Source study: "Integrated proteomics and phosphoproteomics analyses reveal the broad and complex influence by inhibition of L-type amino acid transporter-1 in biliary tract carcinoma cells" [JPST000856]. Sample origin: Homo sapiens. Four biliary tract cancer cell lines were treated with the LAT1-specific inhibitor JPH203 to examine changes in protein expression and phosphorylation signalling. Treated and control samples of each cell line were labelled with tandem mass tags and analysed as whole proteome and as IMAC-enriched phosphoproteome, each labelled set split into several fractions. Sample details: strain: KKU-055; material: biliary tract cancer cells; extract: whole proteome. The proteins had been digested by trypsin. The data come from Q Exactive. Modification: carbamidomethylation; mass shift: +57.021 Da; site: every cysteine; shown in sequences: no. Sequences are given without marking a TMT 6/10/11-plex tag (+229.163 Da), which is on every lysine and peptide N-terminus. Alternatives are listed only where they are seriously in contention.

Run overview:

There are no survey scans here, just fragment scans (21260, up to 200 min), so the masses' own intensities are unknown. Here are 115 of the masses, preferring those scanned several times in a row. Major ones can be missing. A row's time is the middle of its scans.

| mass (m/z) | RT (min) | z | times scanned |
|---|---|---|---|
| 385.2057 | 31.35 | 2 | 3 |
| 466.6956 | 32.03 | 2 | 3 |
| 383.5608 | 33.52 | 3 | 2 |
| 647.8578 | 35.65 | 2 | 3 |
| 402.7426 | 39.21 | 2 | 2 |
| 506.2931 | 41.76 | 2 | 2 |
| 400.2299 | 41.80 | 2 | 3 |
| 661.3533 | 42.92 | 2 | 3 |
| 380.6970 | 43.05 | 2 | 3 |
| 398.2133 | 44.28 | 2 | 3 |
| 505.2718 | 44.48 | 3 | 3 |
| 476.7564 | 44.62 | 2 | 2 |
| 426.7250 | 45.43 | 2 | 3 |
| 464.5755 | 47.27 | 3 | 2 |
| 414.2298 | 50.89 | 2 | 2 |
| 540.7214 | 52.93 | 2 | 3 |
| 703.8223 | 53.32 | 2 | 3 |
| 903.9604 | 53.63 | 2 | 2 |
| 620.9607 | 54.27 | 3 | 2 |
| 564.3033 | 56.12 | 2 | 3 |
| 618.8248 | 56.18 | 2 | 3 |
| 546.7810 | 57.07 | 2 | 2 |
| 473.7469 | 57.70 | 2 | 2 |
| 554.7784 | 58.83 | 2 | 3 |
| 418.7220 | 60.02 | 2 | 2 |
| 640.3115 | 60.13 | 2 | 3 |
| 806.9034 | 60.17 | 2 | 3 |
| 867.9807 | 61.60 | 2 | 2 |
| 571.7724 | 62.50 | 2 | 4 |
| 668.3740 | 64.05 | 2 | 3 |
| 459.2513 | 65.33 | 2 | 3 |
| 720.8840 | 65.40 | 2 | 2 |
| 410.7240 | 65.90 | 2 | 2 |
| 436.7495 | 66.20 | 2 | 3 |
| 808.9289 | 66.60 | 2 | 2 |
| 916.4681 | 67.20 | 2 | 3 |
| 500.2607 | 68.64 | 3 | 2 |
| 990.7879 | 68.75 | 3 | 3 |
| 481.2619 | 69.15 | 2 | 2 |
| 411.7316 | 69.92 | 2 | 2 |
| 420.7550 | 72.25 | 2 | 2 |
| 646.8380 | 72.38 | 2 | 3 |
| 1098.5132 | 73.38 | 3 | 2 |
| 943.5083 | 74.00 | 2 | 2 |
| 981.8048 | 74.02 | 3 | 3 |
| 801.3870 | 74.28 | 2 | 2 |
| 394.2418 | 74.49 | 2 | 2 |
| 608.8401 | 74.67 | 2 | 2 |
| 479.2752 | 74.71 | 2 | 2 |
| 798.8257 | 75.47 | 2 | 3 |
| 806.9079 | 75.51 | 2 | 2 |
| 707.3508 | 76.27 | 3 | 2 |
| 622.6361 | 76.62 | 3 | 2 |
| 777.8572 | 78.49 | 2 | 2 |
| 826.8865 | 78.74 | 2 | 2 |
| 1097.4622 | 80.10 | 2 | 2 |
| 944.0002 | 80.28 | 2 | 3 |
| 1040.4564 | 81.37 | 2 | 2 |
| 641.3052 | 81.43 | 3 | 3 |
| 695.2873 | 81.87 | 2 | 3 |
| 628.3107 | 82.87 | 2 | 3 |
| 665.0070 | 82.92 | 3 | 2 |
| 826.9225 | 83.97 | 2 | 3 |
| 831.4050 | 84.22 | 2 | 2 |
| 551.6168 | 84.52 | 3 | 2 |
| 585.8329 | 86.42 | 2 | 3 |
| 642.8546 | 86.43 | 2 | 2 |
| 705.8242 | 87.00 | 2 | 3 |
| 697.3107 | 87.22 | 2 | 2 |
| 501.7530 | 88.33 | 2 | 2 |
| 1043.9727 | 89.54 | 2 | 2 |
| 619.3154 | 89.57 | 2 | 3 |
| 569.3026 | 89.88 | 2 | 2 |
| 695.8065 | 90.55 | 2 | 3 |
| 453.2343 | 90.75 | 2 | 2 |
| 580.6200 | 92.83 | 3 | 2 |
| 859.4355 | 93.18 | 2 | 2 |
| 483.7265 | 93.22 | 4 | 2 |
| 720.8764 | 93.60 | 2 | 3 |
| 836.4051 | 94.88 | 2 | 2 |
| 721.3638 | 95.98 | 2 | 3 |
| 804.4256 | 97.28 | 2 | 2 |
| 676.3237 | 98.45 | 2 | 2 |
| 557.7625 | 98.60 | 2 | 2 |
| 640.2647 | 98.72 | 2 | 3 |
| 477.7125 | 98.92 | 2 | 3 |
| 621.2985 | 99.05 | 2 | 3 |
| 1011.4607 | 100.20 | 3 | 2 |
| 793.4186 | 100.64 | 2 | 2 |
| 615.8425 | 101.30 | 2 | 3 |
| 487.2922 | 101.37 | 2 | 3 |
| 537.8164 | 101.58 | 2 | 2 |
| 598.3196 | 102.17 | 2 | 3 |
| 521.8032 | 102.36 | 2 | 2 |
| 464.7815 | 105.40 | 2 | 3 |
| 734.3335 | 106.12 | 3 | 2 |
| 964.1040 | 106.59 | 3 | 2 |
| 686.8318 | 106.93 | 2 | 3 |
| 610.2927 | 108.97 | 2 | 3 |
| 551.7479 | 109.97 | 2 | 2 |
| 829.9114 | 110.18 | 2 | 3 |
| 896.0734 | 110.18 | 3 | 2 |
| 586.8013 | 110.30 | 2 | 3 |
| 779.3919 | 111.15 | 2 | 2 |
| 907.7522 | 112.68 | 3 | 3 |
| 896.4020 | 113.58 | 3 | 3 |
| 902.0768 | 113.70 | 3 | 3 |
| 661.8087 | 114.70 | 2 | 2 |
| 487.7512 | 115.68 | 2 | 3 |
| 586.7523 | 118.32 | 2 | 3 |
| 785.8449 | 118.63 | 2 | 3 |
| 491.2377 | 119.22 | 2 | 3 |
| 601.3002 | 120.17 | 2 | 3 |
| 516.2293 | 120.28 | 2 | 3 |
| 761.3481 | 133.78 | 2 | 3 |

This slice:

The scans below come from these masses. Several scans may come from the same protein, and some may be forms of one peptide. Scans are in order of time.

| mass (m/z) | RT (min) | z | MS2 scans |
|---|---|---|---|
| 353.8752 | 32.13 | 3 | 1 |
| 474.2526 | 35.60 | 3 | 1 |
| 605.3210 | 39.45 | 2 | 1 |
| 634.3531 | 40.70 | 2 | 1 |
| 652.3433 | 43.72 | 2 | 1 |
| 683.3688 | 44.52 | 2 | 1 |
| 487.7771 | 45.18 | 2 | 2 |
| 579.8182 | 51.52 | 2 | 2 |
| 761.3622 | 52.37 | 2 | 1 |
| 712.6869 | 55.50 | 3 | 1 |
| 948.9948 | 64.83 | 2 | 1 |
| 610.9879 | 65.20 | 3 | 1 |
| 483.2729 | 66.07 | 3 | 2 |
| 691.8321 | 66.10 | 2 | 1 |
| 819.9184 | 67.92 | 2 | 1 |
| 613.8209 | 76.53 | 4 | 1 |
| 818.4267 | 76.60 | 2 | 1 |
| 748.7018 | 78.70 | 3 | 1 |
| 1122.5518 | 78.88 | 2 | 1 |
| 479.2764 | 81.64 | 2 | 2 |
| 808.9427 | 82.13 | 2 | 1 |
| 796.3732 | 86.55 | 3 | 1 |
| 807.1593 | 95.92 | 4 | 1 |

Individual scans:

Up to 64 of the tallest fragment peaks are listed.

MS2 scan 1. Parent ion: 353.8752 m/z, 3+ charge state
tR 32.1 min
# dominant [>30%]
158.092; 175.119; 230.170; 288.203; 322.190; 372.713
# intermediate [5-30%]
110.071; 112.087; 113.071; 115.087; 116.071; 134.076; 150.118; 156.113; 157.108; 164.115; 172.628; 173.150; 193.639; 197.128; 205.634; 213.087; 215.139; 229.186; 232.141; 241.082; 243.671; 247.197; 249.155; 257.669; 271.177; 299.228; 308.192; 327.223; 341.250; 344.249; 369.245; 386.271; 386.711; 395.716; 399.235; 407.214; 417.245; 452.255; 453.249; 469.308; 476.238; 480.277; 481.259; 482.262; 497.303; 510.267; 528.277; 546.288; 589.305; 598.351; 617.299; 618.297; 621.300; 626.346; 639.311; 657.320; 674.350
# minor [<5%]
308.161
Best hit: REGAEIR, 90%
Peak identities:
112.09	immonium R-NH3
157.11	y_1-H2O
158.09	y_1-NH3
175.12	y_1
193.64	b_1²⁺
230.17	cleaved tag
249.16	b_2-H2O²⁺
271.18	y_2-NH3
288.20	y_2
322.19	b_4²⁺
386.27	b_1
386.71	b_5²⁺
399.24	y_3-H2O
417.25	y_3
497.30	b_2-H2O
528.28	y_5-NH3
626.35	b_4-NH3
657.32	y_6-NH3
674.35	y_6

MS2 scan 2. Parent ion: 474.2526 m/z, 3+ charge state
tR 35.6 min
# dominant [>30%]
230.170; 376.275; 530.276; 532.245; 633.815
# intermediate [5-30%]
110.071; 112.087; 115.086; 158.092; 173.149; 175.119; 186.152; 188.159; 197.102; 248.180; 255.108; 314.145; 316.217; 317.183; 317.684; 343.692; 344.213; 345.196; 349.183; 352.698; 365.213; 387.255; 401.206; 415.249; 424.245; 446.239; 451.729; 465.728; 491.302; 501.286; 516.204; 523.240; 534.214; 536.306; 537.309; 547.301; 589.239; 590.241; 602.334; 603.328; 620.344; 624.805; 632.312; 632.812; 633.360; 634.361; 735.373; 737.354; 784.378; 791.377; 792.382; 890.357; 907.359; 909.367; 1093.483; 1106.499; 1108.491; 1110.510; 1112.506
Best hit: NADRDEDK, 99%
Peak identities:
112.09	immonium R-NH3
230.17	cleaved tag
316.22	a_1
343.69	b_4²⁺
344.21	b_1
376.28	y_1
387.26	a_2
401.21	b_5²⁺
415.25	b_2
446.24	y_5²⁺
465.73	b_6²⁺
491.30	y_2
516.20	int(DRDE)
523.24	b_7²⁺
530.28	b_3
602.33	y_3-H2O
620.34	y_3
735.37	y_4
784.38	b_5-NH3

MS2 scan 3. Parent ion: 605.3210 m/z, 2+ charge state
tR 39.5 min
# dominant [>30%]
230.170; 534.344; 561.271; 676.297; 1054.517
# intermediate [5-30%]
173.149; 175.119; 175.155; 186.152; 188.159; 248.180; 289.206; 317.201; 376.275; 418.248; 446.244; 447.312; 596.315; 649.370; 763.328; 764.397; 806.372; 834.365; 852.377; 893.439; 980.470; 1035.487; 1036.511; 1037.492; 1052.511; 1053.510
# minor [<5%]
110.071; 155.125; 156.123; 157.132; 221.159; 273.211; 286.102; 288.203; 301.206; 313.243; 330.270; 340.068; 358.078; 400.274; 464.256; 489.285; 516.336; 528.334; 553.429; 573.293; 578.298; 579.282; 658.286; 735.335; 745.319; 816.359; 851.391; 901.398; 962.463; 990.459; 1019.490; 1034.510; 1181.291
Best hit: SEDDSAK, 99%
Peak identities:
230.17	cleaved tag
289.21	a_1
317.20	b_1
376.28	y_1
418.25	a_2
446.24	b_2
447.31	y_2
516.34	y_3-H2O
534.34	y_3
561.27	b_3
596.32	precursor-H2O²⁺
649.37	y_4
658.29	b_4-H2O
676.30	b_4
735.34	a_5
745.32	b_5-H2O
763.33	b_5
764.40	y_5
806.37	a_6
816.36	b_6-H2O
834.37	b_6
893.44	y_6

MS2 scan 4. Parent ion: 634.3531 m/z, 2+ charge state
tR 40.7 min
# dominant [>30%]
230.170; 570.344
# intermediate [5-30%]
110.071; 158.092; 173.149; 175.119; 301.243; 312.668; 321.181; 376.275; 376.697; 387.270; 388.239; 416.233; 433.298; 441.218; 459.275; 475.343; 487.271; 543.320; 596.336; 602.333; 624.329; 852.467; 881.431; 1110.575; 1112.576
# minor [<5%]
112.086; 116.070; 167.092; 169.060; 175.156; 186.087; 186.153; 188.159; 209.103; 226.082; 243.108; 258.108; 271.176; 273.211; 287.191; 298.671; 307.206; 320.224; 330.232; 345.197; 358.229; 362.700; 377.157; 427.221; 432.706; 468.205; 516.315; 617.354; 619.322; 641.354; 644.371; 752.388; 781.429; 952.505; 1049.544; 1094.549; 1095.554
Best hit: GEAHQEVLR, 99%
Peak identities:
110.07	immonium H
112.09	immonium R-NH3
158.09	y_1-NH3
175.12	y_1
230.17	cleaved tag
271.18	y_2-NH3
287.19	b_1
312.67	b_4²⁺
376.70	b_5²⁺
387.27	y_3
388.24	a_2
416.23	b_2
432.71	b_6-NH3²⁺
441.22	b_6²⁺
459.28	a_3
487.27	b_3
516.32	y_4
596.34	a_4
624.33	b_4
644.37	y_5
752.39	b_5
781.43	y_6
852.47	y_7
881.43	b_6

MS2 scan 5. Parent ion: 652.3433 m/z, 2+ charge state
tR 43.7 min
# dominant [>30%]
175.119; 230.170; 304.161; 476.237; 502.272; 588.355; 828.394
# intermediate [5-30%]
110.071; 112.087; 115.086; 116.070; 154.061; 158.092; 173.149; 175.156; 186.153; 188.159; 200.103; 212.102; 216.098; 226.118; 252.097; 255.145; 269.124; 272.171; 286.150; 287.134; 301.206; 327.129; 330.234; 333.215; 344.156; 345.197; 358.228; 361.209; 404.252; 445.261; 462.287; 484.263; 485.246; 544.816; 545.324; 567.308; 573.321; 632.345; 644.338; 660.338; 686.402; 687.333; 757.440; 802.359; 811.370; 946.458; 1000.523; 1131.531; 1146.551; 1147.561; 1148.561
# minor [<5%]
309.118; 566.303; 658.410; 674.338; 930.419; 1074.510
Best hit: QSQLAQDER, 99%
Peak identities:
112.09	immonium R-NH3
158.09	y_1-NH3
175.12	y_1
230.17	cleaved tag
286.15	y_2-H2O
287.13	y_2-NH3
304.16	y_2
330.23	a_1
358.23	b_1
445.26	b_2
545.32	a_3
573.32	b_3
658.41	a_4
686.40	b_4
757.44	b_5
946.46	y_8
1000.52	b_7
Further peaks fit a co-eluting peptide: MDPNDQAQR [z=2] - b_2 476.24, y_4 502.27, b_4 687.33, b_5 802.36, y_7 828.39, b_6 930.42

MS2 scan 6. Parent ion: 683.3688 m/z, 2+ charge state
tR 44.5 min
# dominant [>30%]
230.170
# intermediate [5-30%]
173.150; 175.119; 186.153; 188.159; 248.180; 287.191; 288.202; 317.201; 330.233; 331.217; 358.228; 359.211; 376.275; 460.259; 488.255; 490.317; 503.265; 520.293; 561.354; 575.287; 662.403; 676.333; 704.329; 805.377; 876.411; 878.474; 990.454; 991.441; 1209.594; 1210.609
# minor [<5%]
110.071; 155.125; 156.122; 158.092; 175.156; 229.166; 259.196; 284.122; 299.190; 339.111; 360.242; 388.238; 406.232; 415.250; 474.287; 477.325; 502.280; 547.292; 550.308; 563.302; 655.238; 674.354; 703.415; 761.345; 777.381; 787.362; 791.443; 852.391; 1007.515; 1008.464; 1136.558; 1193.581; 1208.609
Best hit: EESETANK, 99%
Peak identities:
230.17	cleaved tag
331.22	a_1
359.21	b_1
376.28	y_1
460.26	a_2
488.26	b_2
490.32	y_2
547.29	a_3
561.35	y_3
575.29	b_3
662.40	y_4
674.35	precursor-H2O²⁺
676.33	a_4
704.33	b_4
777.38	a_5
787.36	b_5-H2O
791.44	y_5
805.38	b_5
876.41	b_6
878.47	y_6
990.45	b_7
1007.52	y_7

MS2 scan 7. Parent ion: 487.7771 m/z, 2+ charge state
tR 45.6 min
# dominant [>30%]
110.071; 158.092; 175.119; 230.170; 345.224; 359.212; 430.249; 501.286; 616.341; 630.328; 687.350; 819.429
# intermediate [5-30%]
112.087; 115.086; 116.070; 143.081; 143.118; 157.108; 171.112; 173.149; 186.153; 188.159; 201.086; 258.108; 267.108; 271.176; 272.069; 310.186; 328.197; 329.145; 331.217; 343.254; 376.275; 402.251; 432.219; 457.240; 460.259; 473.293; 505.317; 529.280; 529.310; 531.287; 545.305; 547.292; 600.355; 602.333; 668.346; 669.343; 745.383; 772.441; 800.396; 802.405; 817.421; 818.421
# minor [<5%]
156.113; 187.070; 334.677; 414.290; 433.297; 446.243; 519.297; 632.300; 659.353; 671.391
Best hit: EAAEGLR, 75%
Peak identities:
112.09	immonium R-NH3
115.09	int(AA-CO)
143.08	int(AA)
143.12	int(GL-CO)
157.11	y_1-H2O
158.09	y_1-NH3
171.11	int(GL)
175.12	y_1
187.07	int(EG)
201.09	int(AE)
230.17	cleaved tag
258.11	int(AEG)
271.18	y_2-NH3
328.20	y_3-NH3
329.15	int(AAEG)
331.22	a_1
345.22	y_3
359.21	b_1
402.25	a_2
430.25	b_2
457.24	y_4-NH3
473.29	a_3
501.29	b_3
545.31	y_5
602.33	a_4
616.34	y_6
630.33	b_4
659.35	a_5
669.34	b_5-H2O
687.35	b_5

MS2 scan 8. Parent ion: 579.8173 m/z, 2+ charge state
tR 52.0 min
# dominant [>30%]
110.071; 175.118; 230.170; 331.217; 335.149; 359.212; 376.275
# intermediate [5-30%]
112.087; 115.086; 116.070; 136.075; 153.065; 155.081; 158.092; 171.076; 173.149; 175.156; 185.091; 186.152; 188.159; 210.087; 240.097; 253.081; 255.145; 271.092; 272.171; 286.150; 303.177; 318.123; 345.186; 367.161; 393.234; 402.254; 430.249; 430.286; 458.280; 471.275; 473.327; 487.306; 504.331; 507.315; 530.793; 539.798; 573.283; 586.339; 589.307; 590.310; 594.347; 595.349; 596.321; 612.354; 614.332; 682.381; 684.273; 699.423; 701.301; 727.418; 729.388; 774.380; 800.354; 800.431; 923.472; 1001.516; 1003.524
Best hit: EAPSIEQR, 99%
Peak identities:
112.09	immonium R-NH3
158.09	y_1-NH3
175.12	y_1
230.17	cleaved tag
286.15	y_2-NH3
303.18	y_2
331.22	a_1
359.21	b_1
402.25	a_2
430.25	b_2
586.34	a_4
596.32	b_4-H2O
614.33	b_4
699.42	a_5
727.42	b_5
729.39	y_6
800.43	y_7

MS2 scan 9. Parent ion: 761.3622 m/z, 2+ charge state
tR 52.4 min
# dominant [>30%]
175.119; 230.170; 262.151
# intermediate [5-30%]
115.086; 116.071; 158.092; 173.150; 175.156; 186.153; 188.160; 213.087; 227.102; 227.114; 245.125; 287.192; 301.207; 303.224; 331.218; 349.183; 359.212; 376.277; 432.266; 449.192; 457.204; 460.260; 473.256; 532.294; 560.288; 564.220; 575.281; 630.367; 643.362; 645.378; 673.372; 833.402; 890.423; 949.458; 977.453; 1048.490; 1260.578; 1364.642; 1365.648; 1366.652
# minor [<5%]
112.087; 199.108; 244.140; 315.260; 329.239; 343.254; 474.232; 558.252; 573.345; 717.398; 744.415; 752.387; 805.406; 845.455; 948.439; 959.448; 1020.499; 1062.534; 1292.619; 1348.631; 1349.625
Best hit: ENSLCGSAPN[Deamidated]SR, 99%
Peak identities:
112.09	immonium R-NH3
158.09	y_1-NH3
175.12	y_1
213.09	int(PN[Deamidated])
230.17	cleaved tag
244.14	y_2-H2O
245.13	y_2-NH3
262.15	y_2
331.22	a_1
359.21	b_1
457.20	y_4-NH3
473.26	b_2
474.23	y_4
532.29	a_3
560.29	b_3
645.38	a_4
673.37	b_4
805.41	a_5
833.40	b_5
890.42	b_6
949.46	a_7
959.45	b_7-H2O
977.45	b_7
1020.50	a_8
1048.49	b_8
1260.58	b_10

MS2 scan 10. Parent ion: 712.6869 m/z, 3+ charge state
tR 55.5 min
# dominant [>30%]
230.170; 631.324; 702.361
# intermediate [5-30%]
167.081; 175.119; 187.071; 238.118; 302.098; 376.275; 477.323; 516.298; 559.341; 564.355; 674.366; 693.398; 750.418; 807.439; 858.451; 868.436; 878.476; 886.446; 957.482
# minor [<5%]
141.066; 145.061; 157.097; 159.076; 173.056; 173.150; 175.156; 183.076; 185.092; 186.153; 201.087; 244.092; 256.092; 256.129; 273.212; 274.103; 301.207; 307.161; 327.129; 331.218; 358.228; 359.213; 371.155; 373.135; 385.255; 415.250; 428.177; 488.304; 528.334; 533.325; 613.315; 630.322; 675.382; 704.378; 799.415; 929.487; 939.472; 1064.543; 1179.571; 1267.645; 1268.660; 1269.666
Best hit: AGGTDAPSAN[Deamidated]GEAGGESTK, 98%
Peak identities:
141.07	int(GT-H2O)
145.06	int(N[Deamidated]G-CO)
157.10	int(PS-CO)
159.08	int(GT)
167.08	int(PS-H2O)
173.06	int(N[Deamidated]G)
183.08	int(EA-H2O)
185.09	int(PS)
187.07	int(DA)
201.09	int(EA)
230.17	cleaved tag
238.12	int(APS-H2O)
244.09	int(AN[Deamidated]G)
256.09	int(GTD-H2O)
256.13	int(APS)
273.21	a_1
274.10	int(GTD)
301.21	b_1
302.10	int(N[Deamidated]GE)
358.23	b_2
371.16	int(DAPS)
373.14	int(AN[Deamidated]GE)
376.28	y_1
415.25	b_3
428.18	int(PSAN[Deamidated]G)
477.32	y_2
488.30	a_4
516.30	b_4
564.36	y_3
613.32	b_5-H2O
631.32	b_5
674.37	a_6
675.38	y_4-H2O
693.40	y_4
702.36	b_6
750.42	y_5
799.42	b_7
807.44	y_6
858.45	a_8
868.44	b_8-H2O
878.48	y_7
886.45	b_8
929.49	a_9
939.47	b_9-H2O
957.48	b_9
1064.54	y_9
1179.57	y_10

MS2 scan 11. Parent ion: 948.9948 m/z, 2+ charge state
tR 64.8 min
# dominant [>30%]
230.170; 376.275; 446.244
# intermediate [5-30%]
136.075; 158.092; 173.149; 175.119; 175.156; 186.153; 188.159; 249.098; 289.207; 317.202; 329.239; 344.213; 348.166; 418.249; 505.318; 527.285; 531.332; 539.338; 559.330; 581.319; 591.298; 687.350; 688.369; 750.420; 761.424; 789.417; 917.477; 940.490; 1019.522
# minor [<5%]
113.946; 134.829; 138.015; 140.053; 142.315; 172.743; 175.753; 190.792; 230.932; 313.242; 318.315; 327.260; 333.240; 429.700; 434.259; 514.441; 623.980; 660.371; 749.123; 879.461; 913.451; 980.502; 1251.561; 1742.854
Best hit: SEIETQTEGSTEK, 99%
Peak identities:
230.17	cleaved tag
289.21	a_1
317.20	b_1
376.28	y_1
418.25	a_2
446.24	b_2
505.32	y_2
531.33	a_3
559.33	b_3
660.37	a_4
688.37	b_4
750.42	y_5
761.42	a_5
789.42	b_5
879.46	y_6
917.48	b_6
980.50	y_7

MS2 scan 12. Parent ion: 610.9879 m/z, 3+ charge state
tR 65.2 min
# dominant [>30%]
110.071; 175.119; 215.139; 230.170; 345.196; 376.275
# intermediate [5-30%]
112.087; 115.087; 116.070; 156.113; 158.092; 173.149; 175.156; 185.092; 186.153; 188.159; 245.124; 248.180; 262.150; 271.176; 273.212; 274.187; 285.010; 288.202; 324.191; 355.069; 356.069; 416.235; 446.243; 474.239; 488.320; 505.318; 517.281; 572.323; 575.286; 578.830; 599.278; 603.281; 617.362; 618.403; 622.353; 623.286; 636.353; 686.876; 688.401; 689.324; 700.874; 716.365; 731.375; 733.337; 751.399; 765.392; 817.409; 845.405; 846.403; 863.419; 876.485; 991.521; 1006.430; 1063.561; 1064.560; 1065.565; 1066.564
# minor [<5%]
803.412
Best hit: no reliable match

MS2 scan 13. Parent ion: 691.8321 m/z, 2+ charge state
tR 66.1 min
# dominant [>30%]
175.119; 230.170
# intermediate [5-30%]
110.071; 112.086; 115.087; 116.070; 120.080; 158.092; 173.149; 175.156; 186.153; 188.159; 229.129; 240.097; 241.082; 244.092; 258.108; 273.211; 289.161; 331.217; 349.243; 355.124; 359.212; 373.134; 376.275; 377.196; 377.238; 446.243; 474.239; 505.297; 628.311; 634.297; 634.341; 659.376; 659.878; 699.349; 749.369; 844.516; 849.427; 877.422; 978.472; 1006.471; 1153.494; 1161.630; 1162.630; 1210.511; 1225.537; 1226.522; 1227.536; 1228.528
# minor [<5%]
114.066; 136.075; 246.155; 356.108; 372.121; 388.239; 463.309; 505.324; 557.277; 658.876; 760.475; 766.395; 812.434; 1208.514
Best hit: FQEDQEMAR, 99%
Peak identities:
112.09	immonium R-NH3
120.08	immonium F
158.09	y_1-NH3
175.12	y_1
229.13	y_2-NH3
230.17	cleaved tag
246.16	y_2
349.24	a_1
355.12	int(QED-H2O)
373.13	int(QED)
377.20	y_3
377.24	b_1
505.30	b_2
634.30	y_5
634.34	b_3
749.37	b_4
849.43	a_5
877.42	b_5
978.47	a_6
1006.47	b_6

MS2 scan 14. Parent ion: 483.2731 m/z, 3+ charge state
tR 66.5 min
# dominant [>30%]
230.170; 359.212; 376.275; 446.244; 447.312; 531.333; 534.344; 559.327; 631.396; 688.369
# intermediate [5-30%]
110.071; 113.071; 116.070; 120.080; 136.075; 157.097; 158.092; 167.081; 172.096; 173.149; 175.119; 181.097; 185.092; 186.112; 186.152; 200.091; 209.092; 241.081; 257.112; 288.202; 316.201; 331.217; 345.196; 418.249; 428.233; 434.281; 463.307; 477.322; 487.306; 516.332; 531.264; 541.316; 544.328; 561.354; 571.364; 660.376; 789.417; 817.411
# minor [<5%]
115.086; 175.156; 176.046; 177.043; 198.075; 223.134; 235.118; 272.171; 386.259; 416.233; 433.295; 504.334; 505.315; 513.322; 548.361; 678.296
Best hit: ESIEEPSAK, 99%
Peak identities:
157.10	int(PS-CO)
167.08	int(PS-H2O)
185.09	int(PS)
230.17	cleaved tag
316.20	y_4²⁺
331.22	a_1
359.21	b_1
376.28	y_1
418.25	a_2
428.23	b_2-H2O
446.24	b_2
447.31	y_2
516.33	y_3-H2O
531.33	a_3
534.34	y_3
541.32	b_3-H2O
559.33	b_3
631.40	y_4
660.38	a_4
688.37	b_4
789.42	a_5
817.41	b_5

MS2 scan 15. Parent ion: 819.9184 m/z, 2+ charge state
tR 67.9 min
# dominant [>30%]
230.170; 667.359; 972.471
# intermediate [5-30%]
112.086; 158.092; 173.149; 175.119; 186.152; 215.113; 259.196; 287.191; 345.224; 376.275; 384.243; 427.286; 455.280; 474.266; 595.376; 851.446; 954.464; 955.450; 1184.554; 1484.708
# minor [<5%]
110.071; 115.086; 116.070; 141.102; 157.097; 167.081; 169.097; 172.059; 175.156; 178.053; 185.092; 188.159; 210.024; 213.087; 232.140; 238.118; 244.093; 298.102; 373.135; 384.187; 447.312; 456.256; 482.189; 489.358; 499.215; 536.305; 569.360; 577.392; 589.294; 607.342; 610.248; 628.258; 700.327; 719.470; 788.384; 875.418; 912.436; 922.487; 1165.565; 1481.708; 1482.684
Best hit: GPAPDPSAQDELGR, 99%
Peak identities:
112.09	immonium R-NH3
141.10	int(PA-CO)
157.10	int(PS-CO)
158.09	y_1-NH3
167.08	int(PS-H2O)
169.10	int(PA)
175.12	y_1
185.09	int(PS)
213.09	int(PD)
215.11	y_2-NH3
230.17	cleaved tag
232.14	y_2
244.09	int(QD)
259.20	a_1
287.19	b_1
345.22	y_3
373.14	int(QDE)
384.19	int(PSAQ)
384.24	b_2
427.29	a_3
455.28	b_3
456.26	y_4-H2O
474.27	y_4
499.22	int(PSAQD)
589.29	y_5
628.26	int(PSAQDE)
667.36	b_5
700.33	y_6-NH3
788.38	y_7
851.45	b_7
875.42	y_8
922.49	b_8
954.46	y_9-H2O
955.45	y_9-NH3
972.47	y_9
1165.57	b_10
1184.55	y_11

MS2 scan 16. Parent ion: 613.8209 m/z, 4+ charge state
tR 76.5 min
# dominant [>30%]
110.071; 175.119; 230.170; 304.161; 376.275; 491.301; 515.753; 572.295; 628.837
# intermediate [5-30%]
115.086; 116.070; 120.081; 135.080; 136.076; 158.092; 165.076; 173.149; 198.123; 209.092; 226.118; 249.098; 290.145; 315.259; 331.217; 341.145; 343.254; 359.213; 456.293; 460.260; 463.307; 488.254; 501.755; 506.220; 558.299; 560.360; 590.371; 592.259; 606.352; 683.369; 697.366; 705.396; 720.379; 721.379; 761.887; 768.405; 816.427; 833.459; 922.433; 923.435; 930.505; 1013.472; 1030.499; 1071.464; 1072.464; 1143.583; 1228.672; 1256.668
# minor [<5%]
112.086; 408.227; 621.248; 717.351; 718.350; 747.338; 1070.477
Best hit: EEQREELLHEPQDVDK, 99%
Peak identities:
110.07	immonium H
112.09	immonium R-NH3
198.12	int(PQ-CO)
226.12	int(PQ)
230.17	cleaved tag
331.22	a_1
341.15	int(PQD)
359.21	b_1
376.28	y_1
408.23	y_5-H2O²⁺
460.26	a_2
488.25	b_2
491.30	y_2
515.75	b_6²⁺
572.30	b_7²⁺
590.37	y_3
628.84	b_8²⁺
697.37	b_9²⁺
705.40	y_4
761.89	b_10²⁺
816.43	y_5-NH3
833.46	y_5
923.44	b_13-NH3²⁺
930.51	y_6
1013.47	b_6-NH3
1030.50	b_6
1143.58	b_7
1228.67	a_8
1256.67	b_8
Further peaks fit a co-eluting peptide: LFDDSDER [z=2] - y_1 175.12, y_2 304.16, y_4 506.22, y_5 621.25, b_4 720.38, b_6 922.43

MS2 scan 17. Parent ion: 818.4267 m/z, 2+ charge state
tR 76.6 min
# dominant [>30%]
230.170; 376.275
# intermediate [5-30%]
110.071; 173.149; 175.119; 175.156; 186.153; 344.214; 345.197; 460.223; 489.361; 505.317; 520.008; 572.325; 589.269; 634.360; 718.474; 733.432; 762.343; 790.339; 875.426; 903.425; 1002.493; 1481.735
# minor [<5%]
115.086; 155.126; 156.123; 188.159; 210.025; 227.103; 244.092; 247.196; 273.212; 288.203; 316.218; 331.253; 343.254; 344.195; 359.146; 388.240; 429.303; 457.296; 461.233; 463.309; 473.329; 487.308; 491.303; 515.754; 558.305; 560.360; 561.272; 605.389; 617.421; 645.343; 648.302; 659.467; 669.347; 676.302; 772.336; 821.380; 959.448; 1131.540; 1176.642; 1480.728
Best hit: DDESNLVEEK, 99%
Peak identities:
230.17	cleaved tag
345.20	b_1
376.28	y_1
460.22	b_2
487.31	y_2-H2O
505.32	y_2
561.27	a_3
589.27	b_3
634.36	y_3
648.30	a_4
676.30	b_4
733.43	y_4
762.34	a_5
772.34	b_5-H2O
790.34	b_5
875.43	a_6
903.43	b_6
1002.49	b_7
1131.54	b_8

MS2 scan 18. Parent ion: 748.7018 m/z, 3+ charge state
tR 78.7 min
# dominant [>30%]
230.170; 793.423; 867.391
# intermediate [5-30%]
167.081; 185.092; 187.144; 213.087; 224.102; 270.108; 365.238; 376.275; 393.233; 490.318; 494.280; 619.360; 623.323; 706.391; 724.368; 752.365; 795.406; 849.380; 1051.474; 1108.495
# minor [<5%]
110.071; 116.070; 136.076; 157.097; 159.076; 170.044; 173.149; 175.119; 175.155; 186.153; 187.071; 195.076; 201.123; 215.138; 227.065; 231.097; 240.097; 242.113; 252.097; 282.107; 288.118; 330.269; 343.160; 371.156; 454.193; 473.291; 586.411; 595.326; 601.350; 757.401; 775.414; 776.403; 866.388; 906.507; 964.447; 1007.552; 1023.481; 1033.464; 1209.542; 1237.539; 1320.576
Best hit: YTEEDPSGETLSSENK, 99%
Peak identities:
136.08	immonium Y
157.10	int(PS-CO)
159.08	int(GE-CO)
167.08	int(PS-H2O)
185.09	int(PS)
187.07	int(GE)
187.14	int(TL-CO)
201.12	int(LS)
213.09	int(DP)
215.14	int(TL)
224.10	int(PSG-H2O)
230.17	cleaved tag
231.10	int(TE)
242.11	int(PSG)
270.11	int(GET-H2O)
288.12	int(GET)
365.24	a_1
371.16	int(PSGE)
376.28	y_1
393.23	b_1
473.29	y_2-NH3
490.32	y_2
494.28	b_2
595.33	a_3
601.35	y_3-H2O
619.36	y_3
623.32	b_3
706.39	y_4
724.37	a_4
752.37	b_4
775.41	y_5-H2O
776.40	y_5-NH3
793.42	y_5
849.38	b_5-H2O
867.39	b_5
906.51	y_6
964.45	b_6
1007.55	y_7
1023.48	a_7
1033.46	b_7-H2O
1051.47	b_7
1108.50	b_8
1209.54	a_9
1237.54	b_9
1320.58	b_10-H2O

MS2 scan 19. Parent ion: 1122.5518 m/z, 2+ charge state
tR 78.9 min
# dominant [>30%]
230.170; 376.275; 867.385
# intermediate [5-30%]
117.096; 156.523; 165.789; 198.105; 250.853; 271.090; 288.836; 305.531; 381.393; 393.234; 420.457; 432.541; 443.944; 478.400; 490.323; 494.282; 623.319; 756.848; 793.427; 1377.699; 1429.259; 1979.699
Same neutral mass as scan 18, in a different charge state and at about the same time. Recurring here: that scan's b_1, b_2, b_3, b_5, y_1, y_2 and y_5.
Best hit: YTEEDPSGETLSSENK, 90%
Peak identities:
230.17	cleaved tag
376.28	y_1
393.23	b_1
490.32	y_2
494.28	b_2
623.32	b_3
793.43	y_5
867.39	b_5
1377.70	y_11

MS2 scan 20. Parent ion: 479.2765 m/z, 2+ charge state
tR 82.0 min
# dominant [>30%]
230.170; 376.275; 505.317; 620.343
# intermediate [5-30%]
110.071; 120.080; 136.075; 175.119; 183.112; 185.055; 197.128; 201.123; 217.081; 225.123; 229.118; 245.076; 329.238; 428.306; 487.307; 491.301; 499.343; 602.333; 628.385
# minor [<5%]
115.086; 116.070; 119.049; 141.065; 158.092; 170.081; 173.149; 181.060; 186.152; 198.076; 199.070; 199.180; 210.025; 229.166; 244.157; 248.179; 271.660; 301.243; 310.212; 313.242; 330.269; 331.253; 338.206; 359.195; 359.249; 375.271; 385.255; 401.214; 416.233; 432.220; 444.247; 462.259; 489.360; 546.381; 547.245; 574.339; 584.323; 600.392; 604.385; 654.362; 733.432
Best hit: not identified

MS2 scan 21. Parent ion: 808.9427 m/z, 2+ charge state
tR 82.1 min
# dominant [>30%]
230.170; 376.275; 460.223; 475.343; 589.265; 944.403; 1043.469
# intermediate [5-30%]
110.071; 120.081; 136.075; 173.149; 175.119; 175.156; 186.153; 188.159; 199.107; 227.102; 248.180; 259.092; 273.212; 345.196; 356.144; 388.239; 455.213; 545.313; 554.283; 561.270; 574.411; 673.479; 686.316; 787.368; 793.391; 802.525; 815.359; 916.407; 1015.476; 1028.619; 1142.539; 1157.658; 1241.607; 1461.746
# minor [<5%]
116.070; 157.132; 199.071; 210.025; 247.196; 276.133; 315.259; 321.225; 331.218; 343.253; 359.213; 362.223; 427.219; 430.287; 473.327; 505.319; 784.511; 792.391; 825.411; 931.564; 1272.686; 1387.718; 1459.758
Best hit: DDEPEEVVVK, 99%
Peak identities:
199.11	int(EP-CO)
227.10	int(EP)
230.17	cleaved tag
259.09	int(EE)
345.20	b_1
356.14	int(EPE)
376.28	y_1
455.21	int(PEEV)
460.22	b_2
475.34	y_2
554.28	int(PEEVV)
561.27	a_3
574.41	y_3
589.27	b_3
673.48	y_4
686.32	b_4
784.51	y_5-H2O
787.37	a_5
802.53	y_5
815.36	b_5
916.41	a_6
931.56	y_6
944.40	b_6
1015.48	a_7
1028.62	y_7
1043.47	b_7
1142.54	b_8
1157.66	y_8
1241.61	b_9
1272.69	y_9

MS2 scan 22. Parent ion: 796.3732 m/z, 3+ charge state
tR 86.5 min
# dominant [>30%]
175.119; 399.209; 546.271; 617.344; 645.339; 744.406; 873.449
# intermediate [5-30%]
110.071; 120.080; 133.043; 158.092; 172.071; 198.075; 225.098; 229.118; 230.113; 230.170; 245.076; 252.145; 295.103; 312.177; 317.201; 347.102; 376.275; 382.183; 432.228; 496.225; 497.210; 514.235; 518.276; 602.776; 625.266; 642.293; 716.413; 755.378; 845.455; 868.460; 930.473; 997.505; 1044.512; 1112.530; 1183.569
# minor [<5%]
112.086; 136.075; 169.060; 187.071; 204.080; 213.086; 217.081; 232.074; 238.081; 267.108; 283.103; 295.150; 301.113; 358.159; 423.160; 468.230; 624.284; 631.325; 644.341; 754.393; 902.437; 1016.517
Best hit: SDNVVEGNCADELLQN[Deamidated]SHR, 99%
Peak identities:
110.07	immonium H
112.09	immonium R-NH3
133.04	immonium C(cam)
158.09	y_1-NH3
169.06	int(EG-H2O)
172.07	int(GN)
175.12	y_1
187.07	int(EG)
204.08	int(CA-CO)
217.08	int(DE-CO)
225.10	int(SH)
229.12	int(VE)
230.17	cleaved tag
232.07	int(CA)
245.08	int(DE)
283.10	int(EGN-H2O)
295.15	y_2-NH3
301.11	int(EGN)
312.18	y_2
317.20	b_1
347.10	int(CAD)
358.16	int(DEL)
382.18	y_3-NH3
399.21	y_3
432.23	b_2
496.23	y_4-H2O
497.21	y_4-NH3
514.24	y_4
518.28	a_3
546.27	b_3
617.34	a_4
624.28	y_5-H2O
625.27	y_5-NH3
642.29	y_5
645.34	b_4
716.41	a_5
744.41	b_5
755.38	y_6
845.46	a_6
868.46	y_7
873.45	b_6
930.47	b_7
997.51	y_8
1016.52	a_8
1044.51	b_8
1112.53	y_9
1183.57	y_10

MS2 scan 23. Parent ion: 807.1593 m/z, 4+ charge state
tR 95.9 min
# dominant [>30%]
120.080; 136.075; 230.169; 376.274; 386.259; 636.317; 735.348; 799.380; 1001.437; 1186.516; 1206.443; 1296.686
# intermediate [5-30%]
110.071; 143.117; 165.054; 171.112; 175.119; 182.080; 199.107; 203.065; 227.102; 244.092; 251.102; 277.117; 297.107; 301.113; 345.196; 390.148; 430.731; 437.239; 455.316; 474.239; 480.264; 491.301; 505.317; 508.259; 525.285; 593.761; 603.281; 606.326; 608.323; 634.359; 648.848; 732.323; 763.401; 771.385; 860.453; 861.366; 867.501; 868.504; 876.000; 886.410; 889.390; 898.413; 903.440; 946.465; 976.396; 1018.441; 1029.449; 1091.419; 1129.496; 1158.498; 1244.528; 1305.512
Best hit: EDEEEDDDVVAPKPPIEPEEEK, 98%
Peak identities:
230.17	cleaved tag
376.27	y_1
430.73	y_5²⁺
437.24	int(PPIE)
474.24	b_2
505.32	y_2
603.28	b_3
634.36	y_3
648.85	y_9²⁺
732.32	b_4
763.40	y_4
860.45	y_5
861.37	b_5
876.00	y_11²⁺
976.40	b_6
1091.42	b_7
1206.44	b_8
1296.69	y_9
1305.51	b_9

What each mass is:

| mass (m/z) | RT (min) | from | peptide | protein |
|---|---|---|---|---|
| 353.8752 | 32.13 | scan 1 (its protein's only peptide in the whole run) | REGAEIR | PLB1 (or a close relative) (rests on one peptide) |
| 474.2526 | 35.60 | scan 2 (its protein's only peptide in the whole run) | NADRDEDK | PHKA1 (or a close relative) (rests on one peptide) |
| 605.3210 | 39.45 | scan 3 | SEDDSAK | TOP2B |
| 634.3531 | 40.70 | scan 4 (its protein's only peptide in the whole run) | GEAHQEVLR | ZDHHC2 (rests on one peptide) |
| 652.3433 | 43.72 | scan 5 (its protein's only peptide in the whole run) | QSQLAQDER | UBE4B (rests on one peptide) |
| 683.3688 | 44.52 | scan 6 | EESETANK | TOP2B |
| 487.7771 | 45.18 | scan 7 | EAAEGLR (uncertain) | TLN1 (or a close relative), if the peptide is right |
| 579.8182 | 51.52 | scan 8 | EAPSIEQR | FCHSD1 |
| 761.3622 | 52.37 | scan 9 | ENSLCGSAPN[Deamidated]SR | ERCC6L |
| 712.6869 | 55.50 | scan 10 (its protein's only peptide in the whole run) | AGGTDAPSAN[Deamidated]GEAGGESTK | DNAJB12 (rests on one peptide) |
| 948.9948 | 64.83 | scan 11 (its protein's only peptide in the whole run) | SEIETQTEGSTEK | OPTN (rests on one peptide) |
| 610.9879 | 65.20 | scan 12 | no label | - |
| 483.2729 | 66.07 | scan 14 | ESIEEPSAK | SNRNP200 |
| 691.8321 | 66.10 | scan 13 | FQEDQEMAR | TCF25 |
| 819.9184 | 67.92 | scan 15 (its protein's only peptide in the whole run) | GPAPDPSAQDELGR | MTMR4 (rests on one peptide) |
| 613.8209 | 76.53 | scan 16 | EEQREELLHEPQDVDK | CAMSAP1 |
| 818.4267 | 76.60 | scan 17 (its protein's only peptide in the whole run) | DDESNLVEEK | KLC1 (or a close relative) (rests on one peptide) |
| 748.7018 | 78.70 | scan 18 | YTEEDPSGETLSSENK | ERCC6L |
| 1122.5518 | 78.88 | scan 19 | YTEEDPSGETLSSENK | ERCC6L |
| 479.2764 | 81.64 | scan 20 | no label | - |
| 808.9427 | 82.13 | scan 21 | DDEPEEVVVK | ERCC6L |
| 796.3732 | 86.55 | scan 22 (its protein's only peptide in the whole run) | SDNVVEGNCADELLQN[Deamidated]SHR | GATC (rests on one peptide) |
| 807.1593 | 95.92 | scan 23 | EDEEEDDDVVAPKPPIEPEEEK | DYNC1I2 |

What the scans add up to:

- Scans 3 and 6: 2 peptides of DNA topoisomerase 2-beta (TOP2B, Q02880). These scans cover residues 35-42 and 1457-1463 of its 1626 residues.
- Scans 9, 18, 19 and 21: 3 peptides of DNA excision repair protein ERCC-6-like (ERCC6L, Q2NKX8). These scans cover residues 978-989, 1007-1016 and 1141-1156 of its 1250 residues.